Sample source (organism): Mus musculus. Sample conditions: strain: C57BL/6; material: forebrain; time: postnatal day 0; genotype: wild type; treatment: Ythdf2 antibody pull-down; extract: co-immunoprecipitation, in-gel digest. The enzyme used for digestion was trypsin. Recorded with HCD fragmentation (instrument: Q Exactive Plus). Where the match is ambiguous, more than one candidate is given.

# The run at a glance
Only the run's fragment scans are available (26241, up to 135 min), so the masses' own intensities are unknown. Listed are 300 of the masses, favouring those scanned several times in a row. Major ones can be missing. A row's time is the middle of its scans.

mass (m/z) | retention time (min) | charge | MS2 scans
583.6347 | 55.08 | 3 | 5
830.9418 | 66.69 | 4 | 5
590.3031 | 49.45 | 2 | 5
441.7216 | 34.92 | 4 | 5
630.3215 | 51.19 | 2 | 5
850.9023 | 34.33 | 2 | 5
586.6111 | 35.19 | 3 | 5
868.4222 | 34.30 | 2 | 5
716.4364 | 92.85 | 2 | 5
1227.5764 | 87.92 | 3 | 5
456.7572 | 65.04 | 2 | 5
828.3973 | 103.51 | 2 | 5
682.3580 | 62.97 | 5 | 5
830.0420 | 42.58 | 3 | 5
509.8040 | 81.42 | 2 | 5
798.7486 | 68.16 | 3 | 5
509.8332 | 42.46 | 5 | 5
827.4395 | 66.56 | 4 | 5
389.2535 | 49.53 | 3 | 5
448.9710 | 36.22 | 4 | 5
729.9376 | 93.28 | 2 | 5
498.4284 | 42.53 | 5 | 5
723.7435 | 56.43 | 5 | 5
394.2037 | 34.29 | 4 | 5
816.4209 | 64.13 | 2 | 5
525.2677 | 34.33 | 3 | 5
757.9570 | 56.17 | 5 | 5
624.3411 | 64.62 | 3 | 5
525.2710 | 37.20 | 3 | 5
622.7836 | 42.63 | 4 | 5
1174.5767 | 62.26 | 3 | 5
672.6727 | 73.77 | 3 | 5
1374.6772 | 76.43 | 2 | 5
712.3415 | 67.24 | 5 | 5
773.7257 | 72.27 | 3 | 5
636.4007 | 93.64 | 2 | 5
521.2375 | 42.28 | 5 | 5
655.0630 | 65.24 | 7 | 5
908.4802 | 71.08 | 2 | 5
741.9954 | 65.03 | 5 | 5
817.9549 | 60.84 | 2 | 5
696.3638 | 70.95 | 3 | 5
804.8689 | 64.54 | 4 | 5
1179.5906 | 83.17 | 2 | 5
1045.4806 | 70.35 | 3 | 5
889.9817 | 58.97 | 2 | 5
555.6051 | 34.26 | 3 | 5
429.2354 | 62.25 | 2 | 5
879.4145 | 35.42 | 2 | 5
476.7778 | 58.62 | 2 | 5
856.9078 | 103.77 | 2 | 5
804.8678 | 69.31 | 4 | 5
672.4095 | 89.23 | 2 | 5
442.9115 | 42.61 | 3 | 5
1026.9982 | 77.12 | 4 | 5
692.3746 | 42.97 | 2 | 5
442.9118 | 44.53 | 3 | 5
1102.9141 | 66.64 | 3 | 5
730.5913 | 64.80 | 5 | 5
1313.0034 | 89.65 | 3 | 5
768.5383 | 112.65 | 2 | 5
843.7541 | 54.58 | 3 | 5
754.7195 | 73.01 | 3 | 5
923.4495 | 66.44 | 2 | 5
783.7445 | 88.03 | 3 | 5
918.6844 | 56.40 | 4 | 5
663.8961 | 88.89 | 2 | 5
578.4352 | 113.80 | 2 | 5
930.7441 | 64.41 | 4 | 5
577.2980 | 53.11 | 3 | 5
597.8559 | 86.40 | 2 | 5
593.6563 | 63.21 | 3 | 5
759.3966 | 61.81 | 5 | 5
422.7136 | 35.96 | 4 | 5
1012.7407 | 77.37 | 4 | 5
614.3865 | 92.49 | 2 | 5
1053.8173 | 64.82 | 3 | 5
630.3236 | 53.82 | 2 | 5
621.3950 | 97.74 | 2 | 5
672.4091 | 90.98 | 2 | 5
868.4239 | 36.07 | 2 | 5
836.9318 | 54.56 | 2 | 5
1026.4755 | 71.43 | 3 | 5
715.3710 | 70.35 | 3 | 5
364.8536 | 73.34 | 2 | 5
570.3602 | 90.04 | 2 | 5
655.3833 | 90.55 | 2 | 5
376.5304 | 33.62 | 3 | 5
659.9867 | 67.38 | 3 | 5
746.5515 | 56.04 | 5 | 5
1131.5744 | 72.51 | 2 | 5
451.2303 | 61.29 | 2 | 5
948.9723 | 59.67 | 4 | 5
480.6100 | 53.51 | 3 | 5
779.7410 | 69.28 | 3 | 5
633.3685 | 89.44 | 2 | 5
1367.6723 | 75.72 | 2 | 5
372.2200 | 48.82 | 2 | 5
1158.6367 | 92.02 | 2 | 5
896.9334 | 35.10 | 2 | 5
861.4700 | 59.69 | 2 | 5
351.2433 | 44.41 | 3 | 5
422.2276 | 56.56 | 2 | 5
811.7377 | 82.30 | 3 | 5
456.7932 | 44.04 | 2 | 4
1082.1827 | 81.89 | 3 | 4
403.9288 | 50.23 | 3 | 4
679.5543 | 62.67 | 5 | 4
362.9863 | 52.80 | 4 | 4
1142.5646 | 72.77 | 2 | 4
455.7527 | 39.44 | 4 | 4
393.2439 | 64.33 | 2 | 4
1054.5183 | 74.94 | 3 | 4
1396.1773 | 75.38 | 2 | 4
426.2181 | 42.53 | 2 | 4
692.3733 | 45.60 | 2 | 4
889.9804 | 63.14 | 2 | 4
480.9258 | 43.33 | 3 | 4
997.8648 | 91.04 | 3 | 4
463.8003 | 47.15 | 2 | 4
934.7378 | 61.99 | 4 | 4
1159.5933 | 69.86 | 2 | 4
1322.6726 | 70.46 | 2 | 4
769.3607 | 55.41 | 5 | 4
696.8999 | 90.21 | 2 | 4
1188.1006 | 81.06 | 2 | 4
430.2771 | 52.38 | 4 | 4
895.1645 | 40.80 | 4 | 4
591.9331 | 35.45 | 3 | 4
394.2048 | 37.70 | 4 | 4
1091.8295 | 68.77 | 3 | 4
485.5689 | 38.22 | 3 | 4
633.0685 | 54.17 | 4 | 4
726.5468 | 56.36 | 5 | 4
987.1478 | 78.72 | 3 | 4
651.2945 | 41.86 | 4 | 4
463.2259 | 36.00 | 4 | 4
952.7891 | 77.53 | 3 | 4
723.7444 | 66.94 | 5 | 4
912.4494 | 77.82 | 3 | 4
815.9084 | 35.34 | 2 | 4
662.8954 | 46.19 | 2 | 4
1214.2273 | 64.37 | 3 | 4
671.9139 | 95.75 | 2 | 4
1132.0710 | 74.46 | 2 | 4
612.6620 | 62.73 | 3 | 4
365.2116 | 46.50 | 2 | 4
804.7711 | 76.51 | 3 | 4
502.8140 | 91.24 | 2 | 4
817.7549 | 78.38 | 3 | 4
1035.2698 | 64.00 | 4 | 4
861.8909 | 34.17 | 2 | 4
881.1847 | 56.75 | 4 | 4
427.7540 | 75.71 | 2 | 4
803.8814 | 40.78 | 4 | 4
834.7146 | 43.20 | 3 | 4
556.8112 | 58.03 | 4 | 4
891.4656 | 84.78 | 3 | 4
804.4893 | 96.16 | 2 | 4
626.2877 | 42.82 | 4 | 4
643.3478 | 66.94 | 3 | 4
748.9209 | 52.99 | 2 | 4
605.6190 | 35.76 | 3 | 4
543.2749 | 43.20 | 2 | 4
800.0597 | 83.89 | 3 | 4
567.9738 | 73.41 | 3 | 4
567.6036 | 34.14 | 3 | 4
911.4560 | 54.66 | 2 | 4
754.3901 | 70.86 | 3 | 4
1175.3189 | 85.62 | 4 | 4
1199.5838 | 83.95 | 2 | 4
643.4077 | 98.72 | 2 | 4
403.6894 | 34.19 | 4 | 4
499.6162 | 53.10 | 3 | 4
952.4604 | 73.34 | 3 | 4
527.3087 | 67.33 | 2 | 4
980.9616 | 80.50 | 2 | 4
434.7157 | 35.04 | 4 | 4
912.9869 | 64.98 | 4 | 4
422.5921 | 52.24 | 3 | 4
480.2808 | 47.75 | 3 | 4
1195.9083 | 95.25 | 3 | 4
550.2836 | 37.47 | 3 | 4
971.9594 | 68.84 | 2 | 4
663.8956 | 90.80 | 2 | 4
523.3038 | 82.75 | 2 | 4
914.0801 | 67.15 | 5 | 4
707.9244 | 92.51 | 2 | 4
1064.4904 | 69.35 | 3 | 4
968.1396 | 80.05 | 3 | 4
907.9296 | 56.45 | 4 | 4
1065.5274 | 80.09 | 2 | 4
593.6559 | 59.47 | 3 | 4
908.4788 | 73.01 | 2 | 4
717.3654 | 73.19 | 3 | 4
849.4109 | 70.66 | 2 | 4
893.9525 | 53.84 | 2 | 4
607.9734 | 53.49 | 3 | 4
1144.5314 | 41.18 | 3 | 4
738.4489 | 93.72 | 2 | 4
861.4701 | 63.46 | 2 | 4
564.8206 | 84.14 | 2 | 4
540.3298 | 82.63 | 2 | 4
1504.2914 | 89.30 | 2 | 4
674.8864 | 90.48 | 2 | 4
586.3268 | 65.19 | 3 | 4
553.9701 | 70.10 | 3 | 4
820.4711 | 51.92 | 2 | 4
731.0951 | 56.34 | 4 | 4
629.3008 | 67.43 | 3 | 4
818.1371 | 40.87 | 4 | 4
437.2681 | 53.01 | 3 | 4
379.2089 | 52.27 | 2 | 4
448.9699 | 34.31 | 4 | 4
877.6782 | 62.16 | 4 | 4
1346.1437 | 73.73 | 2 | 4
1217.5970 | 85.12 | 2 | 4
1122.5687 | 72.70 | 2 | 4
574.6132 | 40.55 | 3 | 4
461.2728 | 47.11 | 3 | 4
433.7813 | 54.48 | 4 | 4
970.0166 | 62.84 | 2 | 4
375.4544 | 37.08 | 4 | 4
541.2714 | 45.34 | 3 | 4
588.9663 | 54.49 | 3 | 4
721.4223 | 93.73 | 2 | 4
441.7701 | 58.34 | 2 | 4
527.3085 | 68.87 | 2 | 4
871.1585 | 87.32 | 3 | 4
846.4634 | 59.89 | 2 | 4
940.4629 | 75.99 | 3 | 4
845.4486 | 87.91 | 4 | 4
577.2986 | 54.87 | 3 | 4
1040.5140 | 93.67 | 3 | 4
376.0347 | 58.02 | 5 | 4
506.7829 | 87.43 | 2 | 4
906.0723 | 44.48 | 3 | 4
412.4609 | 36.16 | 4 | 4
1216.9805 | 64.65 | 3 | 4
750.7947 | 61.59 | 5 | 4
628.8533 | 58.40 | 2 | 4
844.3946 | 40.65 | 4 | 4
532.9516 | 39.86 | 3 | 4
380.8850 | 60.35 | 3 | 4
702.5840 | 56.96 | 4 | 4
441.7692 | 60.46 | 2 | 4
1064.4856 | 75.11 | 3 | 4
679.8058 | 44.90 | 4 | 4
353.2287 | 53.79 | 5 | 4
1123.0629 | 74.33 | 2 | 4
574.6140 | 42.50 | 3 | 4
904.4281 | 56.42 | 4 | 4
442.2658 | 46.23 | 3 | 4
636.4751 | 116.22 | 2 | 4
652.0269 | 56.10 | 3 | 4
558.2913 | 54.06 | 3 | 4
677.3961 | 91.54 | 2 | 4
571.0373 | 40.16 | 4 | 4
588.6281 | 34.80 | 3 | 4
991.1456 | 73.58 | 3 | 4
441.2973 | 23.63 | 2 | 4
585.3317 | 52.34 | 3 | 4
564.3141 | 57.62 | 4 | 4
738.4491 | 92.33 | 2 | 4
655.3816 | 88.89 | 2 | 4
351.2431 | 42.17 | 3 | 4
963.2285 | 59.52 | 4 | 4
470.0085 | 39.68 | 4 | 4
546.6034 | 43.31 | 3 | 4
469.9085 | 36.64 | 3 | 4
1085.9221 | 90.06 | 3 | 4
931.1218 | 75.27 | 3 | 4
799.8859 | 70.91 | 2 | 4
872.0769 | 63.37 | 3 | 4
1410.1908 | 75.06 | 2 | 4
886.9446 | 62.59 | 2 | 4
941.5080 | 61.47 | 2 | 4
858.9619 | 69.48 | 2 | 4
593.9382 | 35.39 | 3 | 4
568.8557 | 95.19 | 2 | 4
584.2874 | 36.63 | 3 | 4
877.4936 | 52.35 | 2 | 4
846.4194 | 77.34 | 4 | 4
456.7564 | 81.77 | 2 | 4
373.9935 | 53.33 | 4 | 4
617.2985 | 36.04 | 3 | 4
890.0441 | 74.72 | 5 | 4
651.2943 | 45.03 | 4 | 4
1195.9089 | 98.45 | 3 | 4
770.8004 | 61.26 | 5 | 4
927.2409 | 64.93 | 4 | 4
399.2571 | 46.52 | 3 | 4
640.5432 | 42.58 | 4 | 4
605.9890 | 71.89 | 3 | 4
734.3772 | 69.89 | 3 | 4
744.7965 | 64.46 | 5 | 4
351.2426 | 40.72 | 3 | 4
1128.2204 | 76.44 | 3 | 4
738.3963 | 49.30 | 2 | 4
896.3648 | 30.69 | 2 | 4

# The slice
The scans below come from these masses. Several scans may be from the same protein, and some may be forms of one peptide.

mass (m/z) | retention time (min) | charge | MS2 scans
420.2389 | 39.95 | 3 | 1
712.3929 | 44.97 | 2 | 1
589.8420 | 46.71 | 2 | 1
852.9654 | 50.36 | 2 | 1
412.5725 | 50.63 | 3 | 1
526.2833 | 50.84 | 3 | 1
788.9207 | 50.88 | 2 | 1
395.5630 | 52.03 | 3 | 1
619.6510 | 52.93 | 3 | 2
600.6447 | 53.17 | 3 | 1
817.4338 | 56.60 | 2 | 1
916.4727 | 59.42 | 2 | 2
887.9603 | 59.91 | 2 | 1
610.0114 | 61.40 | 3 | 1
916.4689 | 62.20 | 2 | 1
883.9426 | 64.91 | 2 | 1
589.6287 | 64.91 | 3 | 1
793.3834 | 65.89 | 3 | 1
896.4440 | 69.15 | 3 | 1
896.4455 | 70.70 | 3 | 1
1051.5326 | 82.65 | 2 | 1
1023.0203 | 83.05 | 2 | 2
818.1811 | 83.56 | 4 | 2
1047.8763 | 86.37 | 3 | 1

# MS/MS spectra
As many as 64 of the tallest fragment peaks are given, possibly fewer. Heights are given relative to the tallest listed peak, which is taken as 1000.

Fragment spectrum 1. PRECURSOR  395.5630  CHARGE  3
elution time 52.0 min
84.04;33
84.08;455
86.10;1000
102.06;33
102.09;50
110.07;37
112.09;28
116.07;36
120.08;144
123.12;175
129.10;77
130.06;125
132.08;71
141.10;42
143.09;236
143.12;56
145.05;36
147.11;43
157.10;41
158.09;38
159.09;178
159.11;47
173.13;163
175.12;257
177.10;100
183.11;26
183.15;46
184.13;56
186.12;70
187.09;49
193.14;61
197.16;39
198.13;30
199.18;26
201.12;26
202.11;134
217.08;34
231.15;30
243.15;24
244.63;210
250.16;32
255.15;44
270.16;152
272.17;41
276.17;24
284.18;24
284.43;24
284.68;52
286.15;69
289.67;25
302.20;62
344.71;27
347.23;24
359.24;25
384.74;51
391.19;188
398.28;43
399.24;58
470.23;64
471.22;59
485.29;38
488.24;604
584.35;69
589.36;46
Best hit: [+57.0215]-KLVWIPSER (confidence 0.60); or K[+57.0215]LVWIPSER (confidence 0.20)
The peaks do not settle the modification site.
Source protein: Myosin-10 (Myh10, Q61879), if the peptide is right
Fragments explained for the first candidate: {"Imm-E-18": 84.04, "Imm-K-17": 84.08, "Imm-L/I": 86.10, "Imm-E": 102.06, "Imm-R-17": 112.09, "b2-18^2": 141.10, "y1-17": 158.09, "Imm-W": 159.09, "y1": 175.12, "b1": 186.12, "int(SE)": 217.08, "y4^2": 244.63, "y2-18": 286.15, "y3": 391.19, "b3": 398.28, "int(LVW)": 399.24, "y4-18": 470.23, "y4-17": 471.22, "y4": 488.24, "b4": 584.35}

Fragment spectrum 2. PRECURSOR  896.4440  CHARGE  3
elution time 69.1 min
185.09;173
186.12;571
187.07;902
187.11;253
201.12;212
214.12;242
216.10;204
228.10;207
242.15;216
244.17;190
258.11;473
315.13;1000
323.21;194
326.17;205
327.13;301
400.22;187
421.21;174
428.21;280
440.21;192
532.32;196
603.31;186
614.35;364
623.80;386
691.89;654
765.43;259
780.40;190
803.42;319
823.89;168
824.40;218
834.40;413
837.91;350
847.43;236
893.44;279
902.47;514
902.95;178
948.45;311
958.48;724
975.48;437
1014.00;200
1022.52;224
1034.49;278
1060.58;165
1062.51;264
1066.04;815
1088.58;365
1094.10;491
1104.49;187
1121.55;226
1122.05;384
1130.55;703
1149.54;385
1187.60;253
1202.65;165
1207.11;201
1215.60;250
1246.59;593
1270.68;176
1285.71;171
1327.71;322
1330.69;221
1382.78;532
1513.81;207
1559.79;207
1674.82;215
Best hit: not identified

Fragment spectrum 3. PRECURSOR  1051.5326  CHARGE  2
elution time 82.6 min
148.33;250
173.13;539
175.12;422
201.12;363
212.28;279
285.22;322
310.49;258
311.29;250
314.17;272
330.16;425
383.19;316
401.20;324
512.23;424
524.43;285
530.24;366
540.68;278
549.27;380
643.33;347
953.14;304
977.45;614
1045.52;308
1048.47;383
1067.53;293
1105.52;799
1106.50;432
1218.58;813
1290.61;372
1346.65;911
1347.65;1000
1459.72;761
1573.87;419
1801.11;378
Best hit: SLEAEILQLQE[+57.0215]ELASSER (confidence 0.35); or SLEAEILQLQEE[+57.0215]LASSER (confidence 0.35)
The peaks do not settle the modification site.
Source protein: Myosin-10 (Myh10, Q61879), if the peptide is right
Fragments explained for the first candidate: {"a2": 173.13, "y1": 175.12, "b2": 201.12, "int(LEA)": 314.17, "b3": 330.16, "b4-18": 383.19, "b4": 401.20, "b5-18": 512.23, "b5": 530.24, "y5": 549.27, "b6": 643.33, "y8": 977.45, "y9": 1105.52, "y10": 1218.58, "y11": 1346.65, "y11+i": 1347.65, "y12": 1459.72}

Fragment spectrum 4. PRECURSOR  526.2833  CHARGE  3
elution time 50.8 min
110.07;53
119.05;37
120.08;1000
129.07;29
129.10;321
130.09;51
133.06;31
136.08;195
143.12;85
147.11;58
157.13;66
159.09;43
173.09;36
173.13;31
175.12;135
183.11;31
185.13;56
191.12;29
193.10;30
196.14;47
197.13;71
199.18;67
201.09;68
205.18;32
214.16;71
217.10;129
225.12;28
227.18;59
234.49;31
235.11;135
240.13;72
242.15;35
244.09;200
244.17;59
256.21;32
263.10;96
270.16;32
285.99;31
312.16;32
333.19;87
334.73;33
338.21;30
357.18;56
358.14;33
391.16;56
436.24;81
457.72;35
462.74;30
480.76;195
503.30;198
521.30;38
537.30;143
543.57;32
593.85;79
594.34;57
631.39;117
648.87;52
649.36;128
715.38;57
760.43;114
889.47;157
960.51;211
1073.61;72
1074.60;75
Best hit: FDQLLAEEKGISAR (confidence 0.99)
Source protein: Myosin-10 (Myh10, Q61879)
Peaks accounted for: {"Imm-F": 120.08, "int(LA-28)": 157.13, "int(AE-28)": 173.09, "y1": 175.12, "int(LA)": 185.13, "int(LL-28)": 199.18, "int(AE)": 201.09, "int(QL-28)": 214.16, "int(LL)": 227.18, "a2": 235.11, "int(QL)": 242.15, "int(DQ)": 244.09, "b2": 263.10, "y3": 333.19, "int(DQL)": 357.18, "b3": 391.16, "y8-18^2": 436.24, "y9^2": 480.76, "y5": 503.30, "y10^2": 537.30, "y11^2": 593.85, "y6": 631.39, "y12-18^2": 648.87, "y12-17^2": 649.36, "y13^2": 715.38, "y7": 760.43, "y8": 889.47, "y9": 960.51, "y10": 1073.61}

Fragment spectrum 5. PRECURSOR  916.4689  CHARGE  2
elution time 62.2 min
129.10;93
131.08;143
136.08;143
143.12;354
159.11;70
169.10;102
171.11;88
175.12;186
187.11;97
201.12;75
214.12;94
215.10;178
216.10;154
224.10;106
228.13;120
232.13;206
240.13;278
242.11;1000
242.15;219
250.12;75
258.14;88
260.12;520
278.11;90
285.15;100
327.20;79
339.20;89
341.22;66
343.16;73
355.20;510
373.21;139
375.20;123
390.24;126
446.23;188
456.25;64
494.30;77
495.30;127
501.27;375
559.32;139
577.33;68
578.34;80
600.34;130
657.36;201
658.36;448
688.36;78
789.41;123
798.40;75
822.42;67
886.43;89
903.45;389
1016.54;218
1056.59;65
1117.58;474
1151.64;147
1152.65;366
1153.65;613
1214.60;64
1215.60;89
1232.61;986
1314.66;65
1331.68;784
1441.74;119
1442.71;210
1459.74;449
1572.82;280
Best hit: [+57.0215]-TTLQVDTLNTELAAER (confidence 0.70)
Source protein: Myosin-10 (Myh10, Q61879), if the peptide is right
Peaks accounted for: {"a1": 131.08, "y1": 175.12, "int(VD-28)": 187.11, "int(VD)": 215.10, "int(NT)": 216.10, "int(QV)": 228.13, "a2": 232.13, "b2-18": 242.11, "int(LQ)": 242.15, "b2": 260.12, "int(LQV)": 341.22, "int(QVD)": 343.16, "b3-18": 355.20, "b3": 373.21, "y3": 375.20, "y4": 446.23, "int(LQVD)": 456.25, "b4": 501.27, "y5": 559.32, "b5": 600.34, "y6": 688.36, "y7": 789.41, "b7-18": 798.40, "y8-17": 886.43, "y8": 903.45, "y9": 1016.54, "y10": 1117.58, "y11-18": 1214.60, "y11-18+i": 1215.60, "y11": 1232.61, "y12-17": 1314.66, "y12": 1331.68, "y13-17": 1442.71, "y13": 1459.74, "y14": 1572.82}

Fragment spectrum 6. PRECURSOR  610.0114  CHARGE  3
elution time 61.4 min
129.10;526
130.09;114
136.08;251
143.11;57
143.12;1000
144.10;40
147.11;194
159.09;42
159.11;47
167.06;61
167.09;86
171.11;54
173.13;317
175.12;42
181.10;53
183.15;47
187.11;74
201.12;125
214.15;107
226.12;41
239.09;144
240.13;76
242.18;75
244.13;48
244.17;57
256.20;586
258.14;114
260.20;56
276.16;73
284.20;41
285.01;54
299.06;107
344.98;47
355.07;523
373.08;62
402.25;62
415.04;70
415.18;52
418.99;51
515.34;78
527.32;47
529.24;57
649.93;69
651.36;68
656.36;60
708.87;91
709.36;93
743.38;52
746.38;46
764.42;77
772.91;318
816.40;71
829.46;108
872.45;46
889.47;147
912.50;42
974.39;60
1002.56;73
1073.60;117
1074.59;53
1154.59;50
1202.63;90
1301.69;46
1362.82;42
Best hit: [+57.0215]-LLKDVEALSQRLEEK (confidence 0.85)
Source protein: Myosin-10 (Myh10, Q61879)
Peaks accounted for: {"y1-18": 129.10, "y1-17": 130.09, "a1": 143.12, "y1": 147.11, "b1": 171.11, "int(LS-28)": 173.13, "int(LS)": 201.12, "int(LK)": 242.18, "int(KD)": 244.13, "a2": 256.20, "y2-18": 258.14, "y2": 276.16, "b2": 284.20, "int(DVEA)": 415.18, "b4": 527.32, "y11^2": 651.36, "y12^2": 708.87, "y13^2": 772.91, "y14^2": 829.46, "y7-17": 872.45, "y7": 889.47, "y8": 1002.56, "y9": 1073.60, "y10": 1202.63, "y11": 1301.69}

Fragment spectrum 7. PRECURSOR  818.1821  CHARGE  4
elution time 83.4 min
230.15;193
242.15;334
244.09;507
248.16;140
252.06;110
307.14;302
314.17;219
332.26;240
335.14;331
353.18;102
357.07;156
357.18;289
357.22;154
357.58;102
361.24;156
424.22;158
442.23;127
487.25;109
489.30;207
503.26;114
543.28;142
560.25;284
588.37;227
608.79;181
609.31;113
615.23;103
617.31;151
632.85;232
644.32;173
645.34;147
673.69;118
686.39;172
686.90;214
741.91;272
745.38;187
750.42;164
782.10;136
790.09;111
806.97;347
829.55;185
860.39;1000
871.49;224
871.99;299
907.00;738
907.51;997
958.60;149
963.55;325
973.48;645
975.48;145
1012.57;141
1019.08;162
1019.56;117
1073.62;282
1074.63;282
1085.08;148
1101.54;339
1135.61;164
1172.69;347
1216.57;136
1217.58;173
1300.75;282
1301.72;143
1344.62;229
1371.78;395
Best hit: KLDGETTDLQDQIAELQAQVDELKVQLTK (confidence 0.99)
Source protein: Myosin-10 (Myh10, Q61879)
Peaks accounted for: {"y2-18": 230.15, "int(LQ)": 242.15, "int(QD)": 244.09, "y2": 248.16, "int(IAE)": 314.17, "int(DLQ)": 357.18, "b3": 357.22, "y3": 361.24, "int(QIAE)": 442.23, "b9^2": 487.25, "y4": 489.30, "b5": 543.28, "y5": 588.37, "b11^2": 608.79, "b6": 644.32, "y12^2": 686.39, "y12^2+i": 686.90, "y13-17^2": 741.91, "b7": 745.38, "y13^2": 750.42, "y14^2": 806.97, "y7": 829.55, "b8": 860.39, "y15^2": 871.49, "y15^2+i": 871.99, "y16^2": 907.00, "y16^2+i": 907.51, "y8": 958.60, "y17^2": 963.55, "b9": 973.48, "y18-17^2": 1019.08, "y9": 1073.62, "y9+i": 1074.63, "y19^2": 1085.08, "b10": 1101.54, "y10": 1172.69, "b11": 1216.57, "y11": 1300.75, "b12": 1344.62, "y12": 1371.78}

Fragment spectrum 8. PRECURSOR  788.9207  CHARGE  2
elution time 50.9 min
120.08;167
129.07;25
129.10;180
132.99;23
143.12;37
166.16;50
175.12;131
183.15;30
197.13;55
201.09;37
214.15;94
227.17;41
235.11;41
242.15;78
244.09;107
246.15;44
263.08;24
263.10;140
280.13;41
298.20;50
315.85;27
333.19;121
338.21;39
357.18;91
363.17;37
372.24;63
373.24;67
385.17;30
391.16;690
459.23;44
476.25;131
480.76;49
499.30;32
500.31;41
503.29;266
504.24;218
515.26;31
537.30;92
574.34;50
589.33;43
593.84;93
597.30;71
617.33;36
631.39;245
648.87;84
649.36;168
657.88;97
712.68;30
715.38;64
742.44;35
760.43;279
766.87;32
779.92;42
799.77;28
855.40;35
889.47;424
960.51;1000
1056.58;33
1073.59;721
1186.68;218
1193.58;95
The same neutral mass as scan 4, in a different charge state and at about the same time. The peaks in common include scan 4's y7, y8, y9, y9^2, y10, y10^2, y11^2 and y13^2.
Best hit: FDQLLAEEKGISAR (confidence 0.99)
Source protein: Myosin-10 (Myh10, Q61879)
Peaks accounted for: {"Imm-F": 120.08, "y1": 175.12, "int(AE)": 201.09, "int(QL-28)": 214.15, "int(LL)": 227.17, "a2": 235.11, "int(QL)": 242.15, "int(DQ)": 244.09, "y2": 246.15, "b2": 263.10, "y3": 333.19, "int(DQL)": 357.18, "a3": 363.17, "b3": 391.16, "a4": 476.25, "y9^2": 480.76, "y5": 503.29, "b4": 504.24, "y10^2": 537.30, "a5": 589.33, "y11^2": 593.84, "b5": 617.33, "y6": 631.39, "y12-18^2": 648.87, "y12-17^2": 649.36, "y12^2": 657.88, "y13^2": 715.38, "y7": 760.43, "parent-18^2": 779.92, "y8": 889.47, "y9": 960.51, "y10-17": 1056.58, "y10": 1073.59, "y11": 1186.68}

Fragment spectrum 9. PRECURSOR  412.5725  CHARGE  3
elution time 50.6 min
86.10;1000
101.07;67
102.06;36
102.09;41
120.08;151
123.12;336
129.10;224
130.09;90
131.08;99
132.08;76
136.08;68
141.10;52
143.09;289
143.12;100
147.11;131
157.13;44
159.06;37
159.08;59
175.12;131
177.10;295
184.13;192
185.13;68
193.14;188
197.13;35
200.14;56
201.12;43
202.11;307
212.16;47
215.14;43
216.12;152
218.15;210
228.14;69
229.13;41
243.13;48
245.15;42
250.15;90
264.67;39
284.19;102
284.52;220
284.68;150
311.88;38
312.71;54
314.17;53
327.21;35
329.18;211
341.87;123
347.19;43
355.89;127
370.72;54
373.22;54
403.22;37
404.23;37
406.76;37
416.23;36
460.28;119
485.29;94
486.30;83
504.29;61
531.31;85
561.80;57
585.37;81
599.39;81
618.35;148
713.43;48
Best hit: [+57.0215]-FKATISALEAK (confidence 0.70)
Source protein: Myosin-10 (Myh10, Q61879), if the peptide is right
Peaks accounted for: {"Imm-L/I": 86.10, "Imm-E": 102.06, "Imm-F": 120.08, "y1-18": 129.10, "y1-17": 130.09, "y1": 147.11, "a1": 177.10, "y2-18": 200.14, "y2-17": 201.12, "y2": 218.15, "int(ALE)": 314.17, "y3-18": 329.18, "y3": 347.19, "b3": 404.23, "y4": 460.28, "y5": 531.31, "y6": 618.35}

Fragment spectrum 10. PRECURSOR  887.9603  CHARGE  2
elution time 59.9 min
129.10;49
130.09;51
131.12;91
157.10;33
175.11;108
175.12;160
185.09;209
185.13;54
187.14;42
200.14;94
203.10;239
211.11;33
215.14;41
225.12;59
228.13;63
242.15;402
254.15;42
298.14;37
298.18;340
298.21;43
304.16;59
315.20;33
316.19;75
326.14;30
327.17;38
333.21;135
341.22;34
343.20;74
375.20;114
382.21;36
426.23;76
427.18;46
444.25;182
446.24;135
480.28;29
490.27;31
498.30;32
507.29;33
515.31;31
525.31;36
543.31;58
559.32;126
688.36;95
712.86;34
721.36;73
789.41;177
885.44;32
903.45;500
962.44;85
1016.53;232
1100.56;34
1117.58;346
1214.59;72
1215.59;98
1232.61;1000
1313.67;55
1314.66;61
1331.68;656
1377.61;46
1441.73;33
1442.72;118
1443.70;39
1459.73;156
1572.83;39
Best hit: TTLQVDTLNTELAAER (confidence 0.99)
Source protein: Myosin-10 (Myh10, Q61879)
Peaks accounted for: {"a2": 175.11, "y1": 175.12, "b2-18": 185.09, "int(LA)": 185.13, "int(TL-28)": 187.14, "int(QV-28)": 200.14, "b2": 203.10, "int(TL)": 215.14, "int(QV)": 228.13, "int(LQ)": 242.15, "b3-18": 298.18, "y2": 304.16, "b3": 316.19, "int(LQV)": 341.22, "int(TLQ)": 343.20, "y3": 375.20, "b4-18": 426.23, "b4": 444.25, "y4": 446.24, "a5": 515.31, "b5-18": 525.31, "b5": 543.31, "y5": 559.32, "y6": 688.36, "y13-18^2": 721.36, "y7": 789.41, "y8-18": 885.44, "y8": 903.45, "y9": 1016.53, "y10-17": 1100.56, "y10": 1117.58, "y11-18": 1214.59, "y11-17": 1215.59, "y11": 1232.61, "y12-18": 1313.67, "y12-17": 1314.66, "y12": 1331.68, "y13-18": 1441.73, "y13-17": 1442.72, "y13": 1459.73, "y14": 1572.83}

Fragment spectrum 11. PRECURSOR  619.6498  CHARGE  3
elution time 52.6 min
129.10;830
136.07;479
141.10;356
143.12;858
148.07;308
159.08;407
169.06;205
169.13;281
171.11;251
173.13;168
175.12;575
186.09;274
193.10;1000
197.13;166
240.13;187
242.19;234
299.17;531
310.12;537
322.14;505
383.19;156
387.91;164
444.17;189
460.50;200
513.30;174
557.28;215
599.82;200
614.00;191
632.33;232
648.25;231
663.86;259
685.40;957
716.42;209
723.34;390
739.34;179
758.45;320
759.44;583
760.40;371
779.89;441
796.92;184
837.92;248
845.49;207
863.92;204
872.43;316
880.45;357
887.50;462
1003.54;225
Best hit: IGQLEEQLE[+57.0215]QEAKER (confidence 0.25); or IGQLE[+57.0215]EQLEQEAKER (confidence 0.25); or IGQLEE[+57.0215]QLEQEAKER (confidence 0.25)
The peaks do not settle the modification site.
Source protein: Myosin-10 (Myh10, Q61879), if the peptide is right
Fragments explained for the first candidate: {"a2": 143.12, "b2": 171.11, "y1": 175.12, "b3": 299.17, "int(E[+57.0215]QE)": 444.17, "y5": 632.33, "y11^2": 723.34, "y6": 760.40, "y12^2": 779.89, "y14-17^2": 863.92, "y14^2": 872.43}

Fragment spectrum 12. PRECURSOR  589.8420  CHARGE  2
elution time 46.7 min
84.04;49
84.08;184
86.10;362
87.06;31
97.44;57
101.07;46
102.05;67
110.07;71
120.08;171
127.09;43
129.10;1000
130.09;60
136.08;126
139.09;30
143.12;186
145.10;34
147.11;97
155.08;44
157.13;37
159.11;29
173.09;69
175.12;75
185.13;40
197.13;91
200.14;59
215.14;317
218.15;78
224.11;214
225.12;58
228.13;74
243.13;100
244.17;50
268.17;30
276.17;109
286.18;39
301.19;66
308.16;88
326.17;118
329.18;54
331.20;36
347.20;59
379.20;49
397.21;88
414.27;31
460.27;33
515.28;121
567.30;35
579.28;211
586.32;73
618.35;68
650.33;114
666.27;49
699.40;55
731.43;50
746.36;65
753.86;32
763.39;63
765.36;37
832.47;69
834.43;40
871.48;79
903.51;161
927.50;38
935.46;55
Best hit: FKATISALEAK (confidence 0.99)
Source protein: Myosin-10 (Myh10, Q61879)
Peaks accounted for: {"Imm-E-18": 84.04, "Imm-K-17": 84.08, "Imm-L/I": 86.10, "Imm-E": 102.05, "Imm-F": 120.08, "y1-18": 129.10, "y1-17": 130.09, "y1": 147.11, "y2-18": 200.14, "y2": 218.15, "int(ATI-18)": 268.17, "b2": 276.17, "int(ATI)": 286.18, "int(KAT)": 301.19, "y3-18": 329.18, "int(KATI)": 414.27, "y4": 460.27, "y6": 618.35, "y7": 731.43, "y8": 832.47, "y9": 903.51}

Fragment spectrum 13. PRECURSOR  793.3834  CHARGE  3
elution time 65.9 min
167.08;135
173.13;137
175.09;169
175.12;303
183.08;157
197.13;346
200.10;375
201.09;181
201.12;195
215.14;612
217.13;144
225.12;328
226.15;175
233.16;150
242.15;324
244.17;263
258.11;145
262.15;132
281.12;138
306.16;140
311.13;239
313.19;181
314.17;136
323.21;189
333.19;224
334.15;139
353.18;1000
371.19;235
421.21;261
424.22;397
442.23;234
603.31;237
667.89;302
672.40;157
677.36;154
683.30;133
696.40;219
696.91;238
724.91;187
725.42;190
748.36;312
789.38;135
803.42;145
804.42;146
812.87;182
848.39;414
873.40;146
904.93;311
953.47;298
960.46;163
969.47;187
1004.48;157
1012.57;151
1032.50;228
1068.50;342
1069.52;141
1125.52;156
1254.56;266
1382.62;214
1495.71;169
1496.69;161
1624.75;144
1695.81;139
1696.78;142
Best hit: ELQAQIAELQE[+57.0215]DFESEKASR (confidence 0.40); or ELQAQIAELQED[+57.0215]FESEKASR (confidence 0.35)
The peaks do not settle the modification site.
Source protein: Myosin-10 (Myh10, Q61879), if the peptide is right
Fragments explained for the first candidate: {"y1": 175.12, "int(AE-18)": 183.08, "int(QA)": 200.10, "int(AE)": 201.09, "a2": 215.14, "b2-18": 225.12, "int(LQ)": 242.15, "y2": 262.15, "int(LQA)": 313.19, "int(IAE)": 314.17, "y3": 333.19, "b3-18": 353.18, "b3": 371.19, "b4-18": 424.22, "b4": 442.23, "y6": 677.36, "y11-17^2": 683.30, "y12^2": 748.36, "y7-17": 789.38, "y13^2": 812.87, "y14^2": 848.39, "y15^2": 904.93, "y8": 953.47, "y16-17^2": 960.46, "y17^2": 1004.48, "y9": 1068.50, "y10": 1254.56, "y11": 1382.62, "y12": 1495.71, "y13": 1624.75, "y14": 1695.81}

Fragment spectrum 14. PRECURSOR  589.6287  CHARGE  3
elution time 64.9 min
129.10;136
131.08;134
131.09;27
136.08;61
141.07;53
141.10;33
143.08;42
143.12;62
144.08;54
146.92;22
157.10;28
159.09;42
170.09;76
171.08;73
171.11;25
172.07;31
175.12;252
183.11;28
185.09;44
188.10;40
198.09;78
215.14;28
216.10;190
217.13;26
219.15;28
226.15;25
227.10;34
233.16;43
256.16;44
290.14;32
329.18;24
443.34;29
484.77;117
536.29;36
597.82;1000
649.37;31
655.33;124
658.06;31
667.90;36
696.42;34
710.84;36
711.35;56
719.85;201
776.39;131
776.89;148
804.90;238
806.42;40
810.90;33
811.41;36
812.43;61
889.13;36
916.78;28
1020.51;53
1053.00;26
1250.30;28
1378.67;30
Best hit: [+57.0215]-TGLEDPERYLFVDR (confidence 0.90)
Source protein: Myosin-10 (Myh10, Q61879)
Peaks accounted for: {"a1": 131.08, "Imm-Y": 136.08, "int(GL-28)": 143.12, "int(GL)": 171.11, "y1": 175.12, "a2": 188.10, "b2-18": 198.09, "b2": 216.10, "int(PE)": 227.10, "y2": 290.14, "b3": 329.18, "y7^2": 484.77, "y4": 536.29, "y9^2": 597.82, "y5": 649.37, "y10^2": 655.33, "y11-18^2": 710.84, "y11-18^2+i": 711.35, "y11^2": 719.85, "y12^2": 776.39, "y12^2+i": 776.89, "y13^2": 804.90, "int(PERYLF)": 806.42, "y6": 812.43, "b11": 1378.67}

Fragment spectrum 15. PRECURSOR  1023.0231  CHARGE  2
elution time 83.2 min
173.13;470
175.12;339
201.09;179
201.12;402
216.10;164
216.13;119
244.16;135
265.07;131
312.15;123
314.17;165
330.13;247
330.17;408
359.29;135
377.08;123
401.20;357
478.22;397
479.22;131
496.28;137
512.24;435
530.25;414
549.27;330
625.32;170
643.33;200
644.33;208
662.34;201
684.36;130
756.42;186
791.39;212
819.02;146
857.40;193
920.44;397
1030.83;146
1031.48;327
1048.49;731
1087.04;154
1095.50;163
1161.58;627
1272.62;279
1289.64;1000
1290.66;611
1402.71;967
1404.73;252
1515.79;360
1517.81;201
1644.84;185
Best hit: SLEAEILQLQEELASSER (confidence 0.99)
Source protein: Myosin-10 (Myh10, Q61879)
Peaks accounted for: {"a2": 173.13, "y1": 175.12, "int(EA)": 201.09, "b2": 201.12, "b3-18": 312.15, "int(EAE)": 330.13, "b3": 330.17, "b4": 401.20, "y4": 478.22, "b5-18": 512.24, "b5": 530.25, "y5": 549.27, "b6-18": 625.32, "b6": 643.33, "y6-18": 644.33, "y6": 662.34, "b7": 756.42, "y7": 791.39, "y8": 920.44, "y9-17": 1031.48, "y9": 1048.49, "y10": 1161.58, "y11-17": 1272.62, "y11": 1289.64, "y12": 1402.71, "y13": 1515.79, "y14": 1644.84}

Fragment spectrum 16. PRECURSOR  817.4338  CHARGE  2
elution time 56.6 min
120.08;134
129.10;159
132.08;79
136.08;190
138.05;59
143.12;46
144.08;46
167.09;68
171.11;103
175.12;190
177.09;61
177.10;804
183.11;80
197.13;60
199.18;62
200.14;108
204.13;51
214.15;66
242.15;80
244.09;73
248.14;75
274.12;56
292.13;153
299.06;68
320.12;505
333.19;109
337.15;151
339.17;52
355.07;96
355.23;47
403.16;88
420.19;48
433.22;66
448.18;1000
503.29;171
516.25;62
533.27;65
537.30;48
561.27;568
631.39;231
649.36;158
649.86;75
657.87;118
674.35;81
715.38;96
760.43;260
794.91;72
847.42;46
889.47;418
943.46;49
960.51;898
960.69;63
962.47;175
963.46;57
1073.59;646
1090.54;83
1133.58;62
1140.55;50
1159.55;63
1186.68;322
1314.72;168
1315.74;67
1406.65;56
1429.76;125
Relative to scan 4, this peptide measures about 57.02 Da heavier. Shared peaks include scan 4's y5, y6, y7, y8, y9, y10, y10^2 and y13^2. Shifted by that mass: that scan's b2 to 320.12, b3 to 448.18.
Best hit: [+57.0215]-FDQLLAEEKGISAR (confidence 0.90)
Source protein: Myosin-10 (Myh10, Q61879)
Peaks accounted for: {"Imm-F": 120.08, "int(GI-28)": 143.12, "int(GI)": 171.11, "y1": 175.12, "a1": 177.10, "int(QL-28)": 214.15, "int(QL)": 242.15, "int(DQ)": 244.09, "a2": 292.13, "b2": 320.12, "y3": 333.19, "int(QLL)": 355.23, "a3": 420.19, "b3": 448.18, "y5": 503.29, "a4": 533.27, "y10^2": 537.30, "b4": 561.27, "y6": 631.39, "y12-17^2": 649.36, "y12^2": 657.87, "b5": 674.35, "y13^2": 715.38, "y7": 760.43, "y8": 889.47, "y9": 960.51, "y10": 1073.59, "y11": 1186.68, "y13": 1429.76}

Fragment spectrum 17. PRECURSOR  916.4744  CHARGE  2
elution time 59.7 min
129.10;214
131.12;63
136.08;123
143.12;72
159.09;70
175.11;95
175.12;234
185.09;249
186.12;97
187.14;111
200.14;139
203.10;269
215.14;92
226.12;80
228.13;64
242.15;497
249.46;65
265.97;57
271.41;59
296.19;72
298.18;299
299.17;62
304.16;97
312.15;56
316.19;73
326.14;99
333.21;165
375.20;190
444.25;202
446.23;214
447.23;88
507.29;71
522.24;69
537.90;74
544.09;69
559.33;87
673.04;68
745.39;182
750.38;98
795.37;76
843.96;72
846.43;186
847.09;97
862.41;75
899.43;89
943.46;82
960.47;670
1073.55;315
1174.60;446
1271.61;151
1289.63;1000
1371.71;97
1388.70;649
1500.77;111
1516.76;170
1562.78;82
Compared with scan 10, the neutral mass is about 57.03 Da heavier. Shared peaks include that scan's b2, b3, b4, y1, y2, y3, y4 and y5. Moved by the same mass: scan 10's y6 to 745.39, y7 to 846.43, y8 to 960.47, y9 to 1073.55, y10 to 1174.60.
Best hit: TTLQVDTLNTE[+57.0215]LAAER (confidence 0.90)
Source protein: Myosin-10 (Myh10, Q61879)
Peaks accounted for: {"a2": 175.11, "y1": 175.12, "b2-18": 185.09, "int(TL-28)": 187.14, "int(QV-28)": 200.14, "b2": 203.10, "int(TL)": 215.14, "int(QV)": 228.13, "int(LQ)": 242.15, "b3-18": 298.18, "y2": 304.16, "b3": 316.19, "y3": 375.20, "b4": 444.25, "y4": 446.23, "y5": 559.33, "y6": 745.39, "y13-17^2": 750.38, "y7": 846.43, "y8-17": 943.46, "y8": 960.47, "y9": 1073.55, "y10": 1174.60, "y11-18": 1271.61, "y11": 1289.63, "y12": 1388.70, "y13": 1516.76}

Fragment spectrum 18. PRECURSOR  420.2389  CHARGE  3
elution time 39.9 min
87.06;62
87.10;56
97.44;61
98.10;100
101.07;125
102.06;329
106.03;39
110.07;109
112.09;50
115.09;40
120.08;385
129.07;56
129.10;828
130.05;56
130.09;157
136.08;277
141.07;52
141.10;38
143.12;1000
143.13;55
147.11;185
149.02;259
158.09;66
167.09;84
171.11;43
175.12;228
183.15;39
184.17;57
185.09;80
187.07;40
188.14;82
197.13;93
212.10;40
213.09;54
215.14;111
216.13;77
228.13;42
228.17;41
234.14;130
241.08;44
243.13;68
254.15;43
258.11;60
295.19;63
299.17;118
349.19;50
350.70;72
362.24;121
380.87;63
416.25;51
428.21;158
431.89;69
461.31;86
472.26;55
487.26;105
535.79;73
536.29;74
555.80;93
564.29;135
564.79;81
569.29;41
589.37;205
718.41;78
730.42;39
Best hit: [+57.0215]-LQELEGAVKSK (confidence 0.90)
Source protein: Myosin-10 (Myh10, Q61879)
Peaks accounted for: {"Imm-Q": 101.07, "Imm-E": 102.06, "y1-18": 129.10, "y1-17": 130.09, "a1": 143.12, "y1": 147.11, "b1": 171.11, "y2-18": 216.13, "int(GAV)": 228.13, "y2": 234.14, "int(EGA)": 258.11, "y6^2": 295.19, "b2": 299.17, "y7-18^2": 350.70, "y3": 362.24, "y8^2": 416.25, "b3": 428.21, "y4": 461.31, "y10-17^2": 536.29, "y6": 589.37, "y7": 718.41}

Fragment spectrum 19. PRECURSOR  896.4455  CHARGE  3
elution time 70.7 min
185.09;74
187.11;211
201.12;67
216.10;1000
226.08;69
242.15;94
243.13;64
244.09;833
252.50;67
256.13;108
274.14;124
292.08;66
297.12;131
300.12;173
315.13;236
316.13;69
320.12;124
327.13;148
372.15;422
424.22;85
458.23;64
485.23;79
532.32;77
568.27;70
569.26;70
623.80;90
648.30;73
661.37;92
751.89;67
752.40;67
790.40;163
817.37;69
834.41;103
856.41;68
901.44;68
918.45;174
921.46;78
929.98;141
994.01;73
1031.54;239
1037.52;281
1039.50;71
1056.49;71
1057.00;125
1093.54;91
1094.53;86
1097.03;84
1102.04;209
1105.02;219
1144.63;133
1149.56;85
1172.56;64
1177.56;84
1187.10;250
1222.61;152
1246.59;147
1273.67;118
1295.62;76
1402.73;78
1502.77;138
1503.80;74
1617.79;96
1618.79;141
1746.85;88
Best hit: [+57.0215]-DAAGLESQLQDTQELLQEETRQK (confidence 0.60); or D[+57.0215]AAGLESQLQDTQELLQEETRQK (confidence 0.10)
The peaks do not settle the modification site.
Source protein: Myosin-10 (Myh10, Q61879), if the peptide is right
Fragments explained for the first candidate: {"a2": 216.10, "b2-18": 226.08, "int(QL)": 242.15, "int(LE)": 243.13, "b2": 244.09, "b3-18": 297.12, "b3": 315.13, "b4": 372.15, "b5": 485.23, "y4": 532.32, "y5": 661.37, "y12^2": 751.89, "y12^2+i": 752.40, "y6": 790.40, "y7-17": 901.44, "y7": 918.45, "y15-17^2": 921.46, "y15^2": 929.98, "y16^2": 994.01, "y8": 1031.54, "y17^2": 1037.52, "y18-17^2": 1093.54, "y18^2": 1102.04, "y9": 1144.63, "y20^2": 1187.10, "y21^2": 1222.61, "y10": 1273.67, "y12": 1502.77, "y13": 1617.79, "y13+i": 1618.79}

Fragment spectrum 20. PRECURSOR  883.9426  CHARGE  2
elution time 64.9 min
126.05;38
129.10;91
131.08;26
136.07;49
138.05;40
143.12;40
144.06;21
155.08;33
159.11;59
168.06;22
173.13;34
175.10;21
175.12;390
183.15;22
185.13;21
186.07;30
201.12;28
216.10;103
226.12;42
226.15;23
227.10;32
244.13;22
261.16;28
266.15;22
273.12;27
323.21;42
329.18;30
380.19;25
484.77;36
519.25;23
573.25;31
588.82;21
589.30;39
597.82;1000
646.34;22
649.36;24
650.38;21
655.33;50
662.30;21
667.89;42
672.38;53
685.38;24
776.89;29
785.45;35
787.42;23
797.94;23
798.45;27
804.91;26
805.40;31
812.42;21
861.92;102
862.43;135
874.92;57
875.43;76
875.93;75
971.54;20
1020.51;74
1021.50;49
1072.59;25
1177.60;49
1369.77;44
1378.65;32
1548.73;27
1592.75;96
Same neutral mass as scan 14, in a different charge state and at about the same time. Recurring here: scan 14's b11, y1, y5, y6, y7^2, y9^2, y10^2 and y13^2.
Best hit: [+57.0215]-TGLEDPERYLFVDR (confidence 0.90)
Source protein: Myosin-10 (Myh10, Q61879)
Peaks accounted for: {"a1": 131.08, "Imm-Y": 136.07, "y1": 175.12, "b2": 216.10, "int(PE)": 227.10, "int(LF)": 261.16, "y2-17": 273.12, "b3": 329.18, "y7^2": 484.77, "y4-17": 519.25, "b5": 573.25, "y9-18^2": 588.82, "y9-17^2": 589.30, "y9^2": 597.82, "y5": 649.36, "y10^2": 655.33, "y13^2": 804.91, "y13^2+i": 805.40, "y6": 812.42, "parent-18^2": 874.92, "parent-17^2": 875.43, "y9-17": 1177.60, "b11": 1378.65, "b13": 1592.75}

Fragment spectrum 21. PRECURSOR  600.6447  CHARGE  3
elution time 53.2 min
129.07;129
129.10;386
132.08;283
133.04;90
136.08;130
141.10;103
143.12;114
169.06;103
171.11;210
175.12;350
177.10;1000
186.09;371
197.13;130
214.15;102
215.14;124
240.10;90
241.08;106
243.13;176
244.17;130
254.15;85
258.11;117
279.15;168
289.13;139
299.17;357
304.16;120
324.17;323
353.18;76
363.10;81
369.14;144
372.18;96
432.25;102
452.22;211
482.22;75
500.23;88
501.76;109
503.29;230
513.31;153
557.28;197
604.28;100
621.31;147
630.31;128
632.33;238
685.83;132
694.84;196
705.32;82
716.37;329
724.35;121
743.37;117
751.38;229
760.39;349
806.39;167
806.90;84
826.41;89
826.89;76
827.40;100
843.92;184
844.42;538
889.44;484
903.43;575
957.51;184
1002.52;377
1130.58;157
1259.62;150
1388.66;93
Best hit: IGQLEEQLEQEAKER (confidence 0.99)
Source protein: Myosin-10 (Myh10, Q61879)
Peaks accounted for: {"a2": 143.12, "b2": 171.11, "y1": 175.12, "int(GQ)": 186.09, "int(LE-28)": 215.14, "int(EQ-18)": 240.10, "int(LE)": 243.13, "int(EQ)": 258.11, "b3": 299.17, "y2": 304.16, "y6-17^2": 372.18, "y3": 432.25, "int(QLEE)": 500.23, "y8^2": 501.76, "y4": 503.29, "y9-17^2": 557.28, "y10-18^2": 621.31, "y10^2": 630.31, "y5": 632.33, "y11-18^2": 685.83, "y11^2": 694.84, "y6-17": 743.37, "y12^2": 751.38, "y6": 760.39, "y14^2": 843.92, "y7": 889.44, "y8": 1002.52, "y9": 1130.58, "y10": 1259.62, "y11": 1388.66}

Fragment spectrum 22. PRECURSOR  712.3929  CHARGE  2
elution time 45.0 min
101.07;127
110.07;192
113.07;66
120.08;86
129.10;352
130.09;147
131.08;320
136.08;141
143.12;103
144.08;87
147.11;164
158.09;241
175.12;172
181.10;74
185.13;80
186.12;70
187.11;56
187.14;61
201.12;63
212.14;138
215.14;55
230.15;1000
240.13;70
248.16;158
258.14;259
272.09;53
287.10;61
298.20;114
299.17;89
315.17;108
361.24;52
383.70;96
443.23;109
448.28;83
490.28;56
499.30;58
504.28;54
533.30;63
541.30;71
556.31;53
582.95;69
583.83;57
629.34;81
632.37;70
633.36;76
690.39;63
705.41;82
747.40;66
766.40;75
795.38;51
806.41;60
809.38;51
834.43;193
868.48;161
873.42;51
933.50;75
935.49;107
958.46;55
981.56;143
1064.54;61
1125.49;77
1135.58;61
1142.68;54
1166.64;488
Best hit: [+57.0215]-TVGQLYKESLTK (confidence 0.85)
Source protein: Myosin-10 (Myh10, Q61879)
Peaks accounted for: {"Imm-Q": 101.07, "y1-18": 129.10, "y1-17": 130.09, "a1": 131.08, "Imm-Y": 136.08, "y1": 147.11, "int(LT-28)": 187.14, "int(SL)": 201.12, "int(LT)": 215.14, "a2": 230.15, "b2-18": 240.13, "y2": 248.16, "b2": 258.14, "int(GQL)": 299.17, "b3": 315.17, "y3": 361.24, "b4": 443.23, "y4": 448.28, "b5": 556.31, "y10^2": 583.83, "y11^2": 633.36, "y7": 868.48, "y8": 981.56, "y10": 1166.64}

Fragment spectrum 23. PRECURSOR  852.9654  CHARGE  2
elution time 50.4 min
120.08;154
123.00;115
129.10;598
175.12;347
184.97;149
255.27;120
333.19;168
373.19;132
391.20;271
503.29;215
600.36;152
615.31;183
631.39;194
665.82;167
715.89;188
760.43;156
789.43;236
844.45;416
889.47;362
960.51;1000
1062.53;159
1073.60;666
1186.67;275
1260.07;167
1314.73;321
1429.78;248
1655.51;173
Compared with scan 16, the neutral mass is about 71.06 Da heavier. The peaks in common include scan 16's y5, y6, y7, y8, y9, y10, y11 and y13.
Best hit: KFDQLLAEEKGISAR (confidence 0.99)
Source protein: Myosin-10 (Myh10, Q61879)
Peaks accounted for: {"Imm-F": 120.08, "y1": 175.12, "y3": 333.19, "b3-18": 373.19, "b3": 391.20, "y5": 503.29, "b5-17": 615.31, "y6": 631.39, "y7": 760.43, "parent-17^2": 844.45, "y8": 889.47, "y9": 960.51, "y10": 1073.60, "y11": 1186.67, "y12": 1314.73, "y13": 1429.78}

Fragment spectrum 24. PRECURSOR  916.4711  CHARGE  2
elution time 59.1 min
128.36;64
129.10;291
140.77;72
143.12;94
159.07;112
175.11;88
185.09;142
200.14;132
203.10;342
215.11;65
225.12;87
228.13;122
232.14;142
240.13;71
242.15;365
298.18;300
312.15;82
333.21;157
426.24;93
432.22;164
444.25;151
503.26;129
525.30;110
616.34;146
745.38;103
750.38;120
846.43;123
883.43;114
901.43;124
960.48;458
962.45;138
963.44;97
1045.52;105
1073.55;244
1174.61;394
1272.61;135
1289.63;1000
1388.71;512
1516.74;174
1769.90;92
Best hit: not identified

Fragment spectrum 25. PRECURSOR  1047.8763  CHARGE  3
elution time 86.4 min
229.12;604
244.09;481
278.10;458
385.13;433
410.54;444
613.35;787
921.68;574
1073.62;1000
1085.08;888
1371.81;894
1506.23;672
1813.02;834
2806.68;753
Against scan 7, this peptide measures about 128.09 Da lighter. The peaks in common include that scan's y9 and y19^2. Shifted by that mass: that scan's b3 to 229.12 (b2 here).
Best hit: LDGETTDLQDQIAELQAQVDELKVQLTK (confidence 0.60)
Source protein: Myosin-10 (Myh10, Q61879), if the peptide is right
Peaks accounted for: {"b2": 229.12, "int(QD)": 244.09, "y9": 1073.62, "y19^2": 1085.08, "y12": 1371.81, "y27-17^2": 1506.23, "y16": 1813.02}

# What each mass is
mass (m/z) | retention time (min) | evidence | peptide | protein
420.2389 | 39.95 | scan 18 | [+57.0215]-LQELEGAVKSK | Myh10
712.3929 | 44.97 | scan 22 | [+57.0215]-TVGQLYKESLTK | Myh10
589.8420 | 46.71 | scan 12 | FKATISALEAK | Myh10
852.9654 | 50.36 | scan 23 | KFDQLLAEEKGISAR | Myh10
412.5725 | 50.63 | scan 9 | [+57.0215]-FKATISALEAK (uncertain) | Myh10, if the peptide is right
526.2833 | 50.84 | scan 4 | FDQLLAEEKGISAR | Myh10
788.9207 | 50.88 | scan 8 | FDQLLAEEKGISAR | Myh10
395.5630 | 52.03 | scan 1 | [+57.0215]-KLVWIPSER (uncertain) | Myh10, if the peptide is right
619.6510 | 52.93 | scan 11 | IGQLEEQLE[+57.0215]QEAKER (only a guess) | Myh10, if the peptide is right
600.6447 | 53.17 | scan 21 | IGQLEEQLEQEAKER | Myh10
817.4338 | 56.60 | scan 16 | [+57.0215]-FDQLLAEEKGISAR | Myh10
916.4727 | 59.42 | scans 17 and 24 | TTLQVDTLNTE[+57.0215]LAAER | Myh10
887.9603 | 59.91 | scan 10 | TTLQVDTLNTELAAER | Myh10
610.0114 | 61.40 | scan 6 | [+57.0215]-LLKDVEALSQRLEEK | Myh10
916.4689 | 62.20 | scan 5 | [+57.0215]-TTLQVDTLNTELAAER (uncertain) | Myh10, if the peptide is right
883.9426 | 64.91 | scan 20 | [+57.0215]-TGLEDPERYLFVDR | Myh10
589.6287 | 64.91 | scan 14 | [+57.0215]-TGLEDPERYLFVDR | Myh10
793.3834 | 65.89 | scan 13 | ELQAQIAELQE[+57.0215]DFESEKASR (only a guess) | Myh10, if the peptide is right
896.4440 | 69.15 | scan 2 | no label | -
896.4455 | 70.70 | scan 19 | [+57.0215]-DAAGLESQLQDTQELLQEETRQK (uncertain) | Myh10, if the peptide is right
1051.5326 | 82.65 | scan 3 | SLEAEILQLQE[+57.0215]ELASSER (only a guess) | Myh10, if the peptide is right
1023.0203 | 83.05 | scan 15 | SLEAEILQLQEELASSER | Myh10
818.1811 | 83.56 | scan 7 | KLDGETTDLQDQIAELQAQVDELKVQLTK | Myh10
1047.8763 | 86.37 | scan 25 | LDGETTDLQDQIAELQAQVDELKVQLTK (uncertain) | Myh10, if the peptide is right

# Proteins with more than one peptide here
- Scans 4, 6, 7, 8, 10, 12, 14, 15, 16, 17, 18, 20, 21, 22 and 23: 11 peptides of Myosin-10 (Myh10, Q61879). These scans cover residues 5-18, 652-663, 1059-1087, 1397-1411, 1452-1466, 1684-1701, 1762-1777 and 1801-1837 of its 1976 residues. Scans 1, 3, 5, 9, 11, 13, 19 and 25 may belong here too.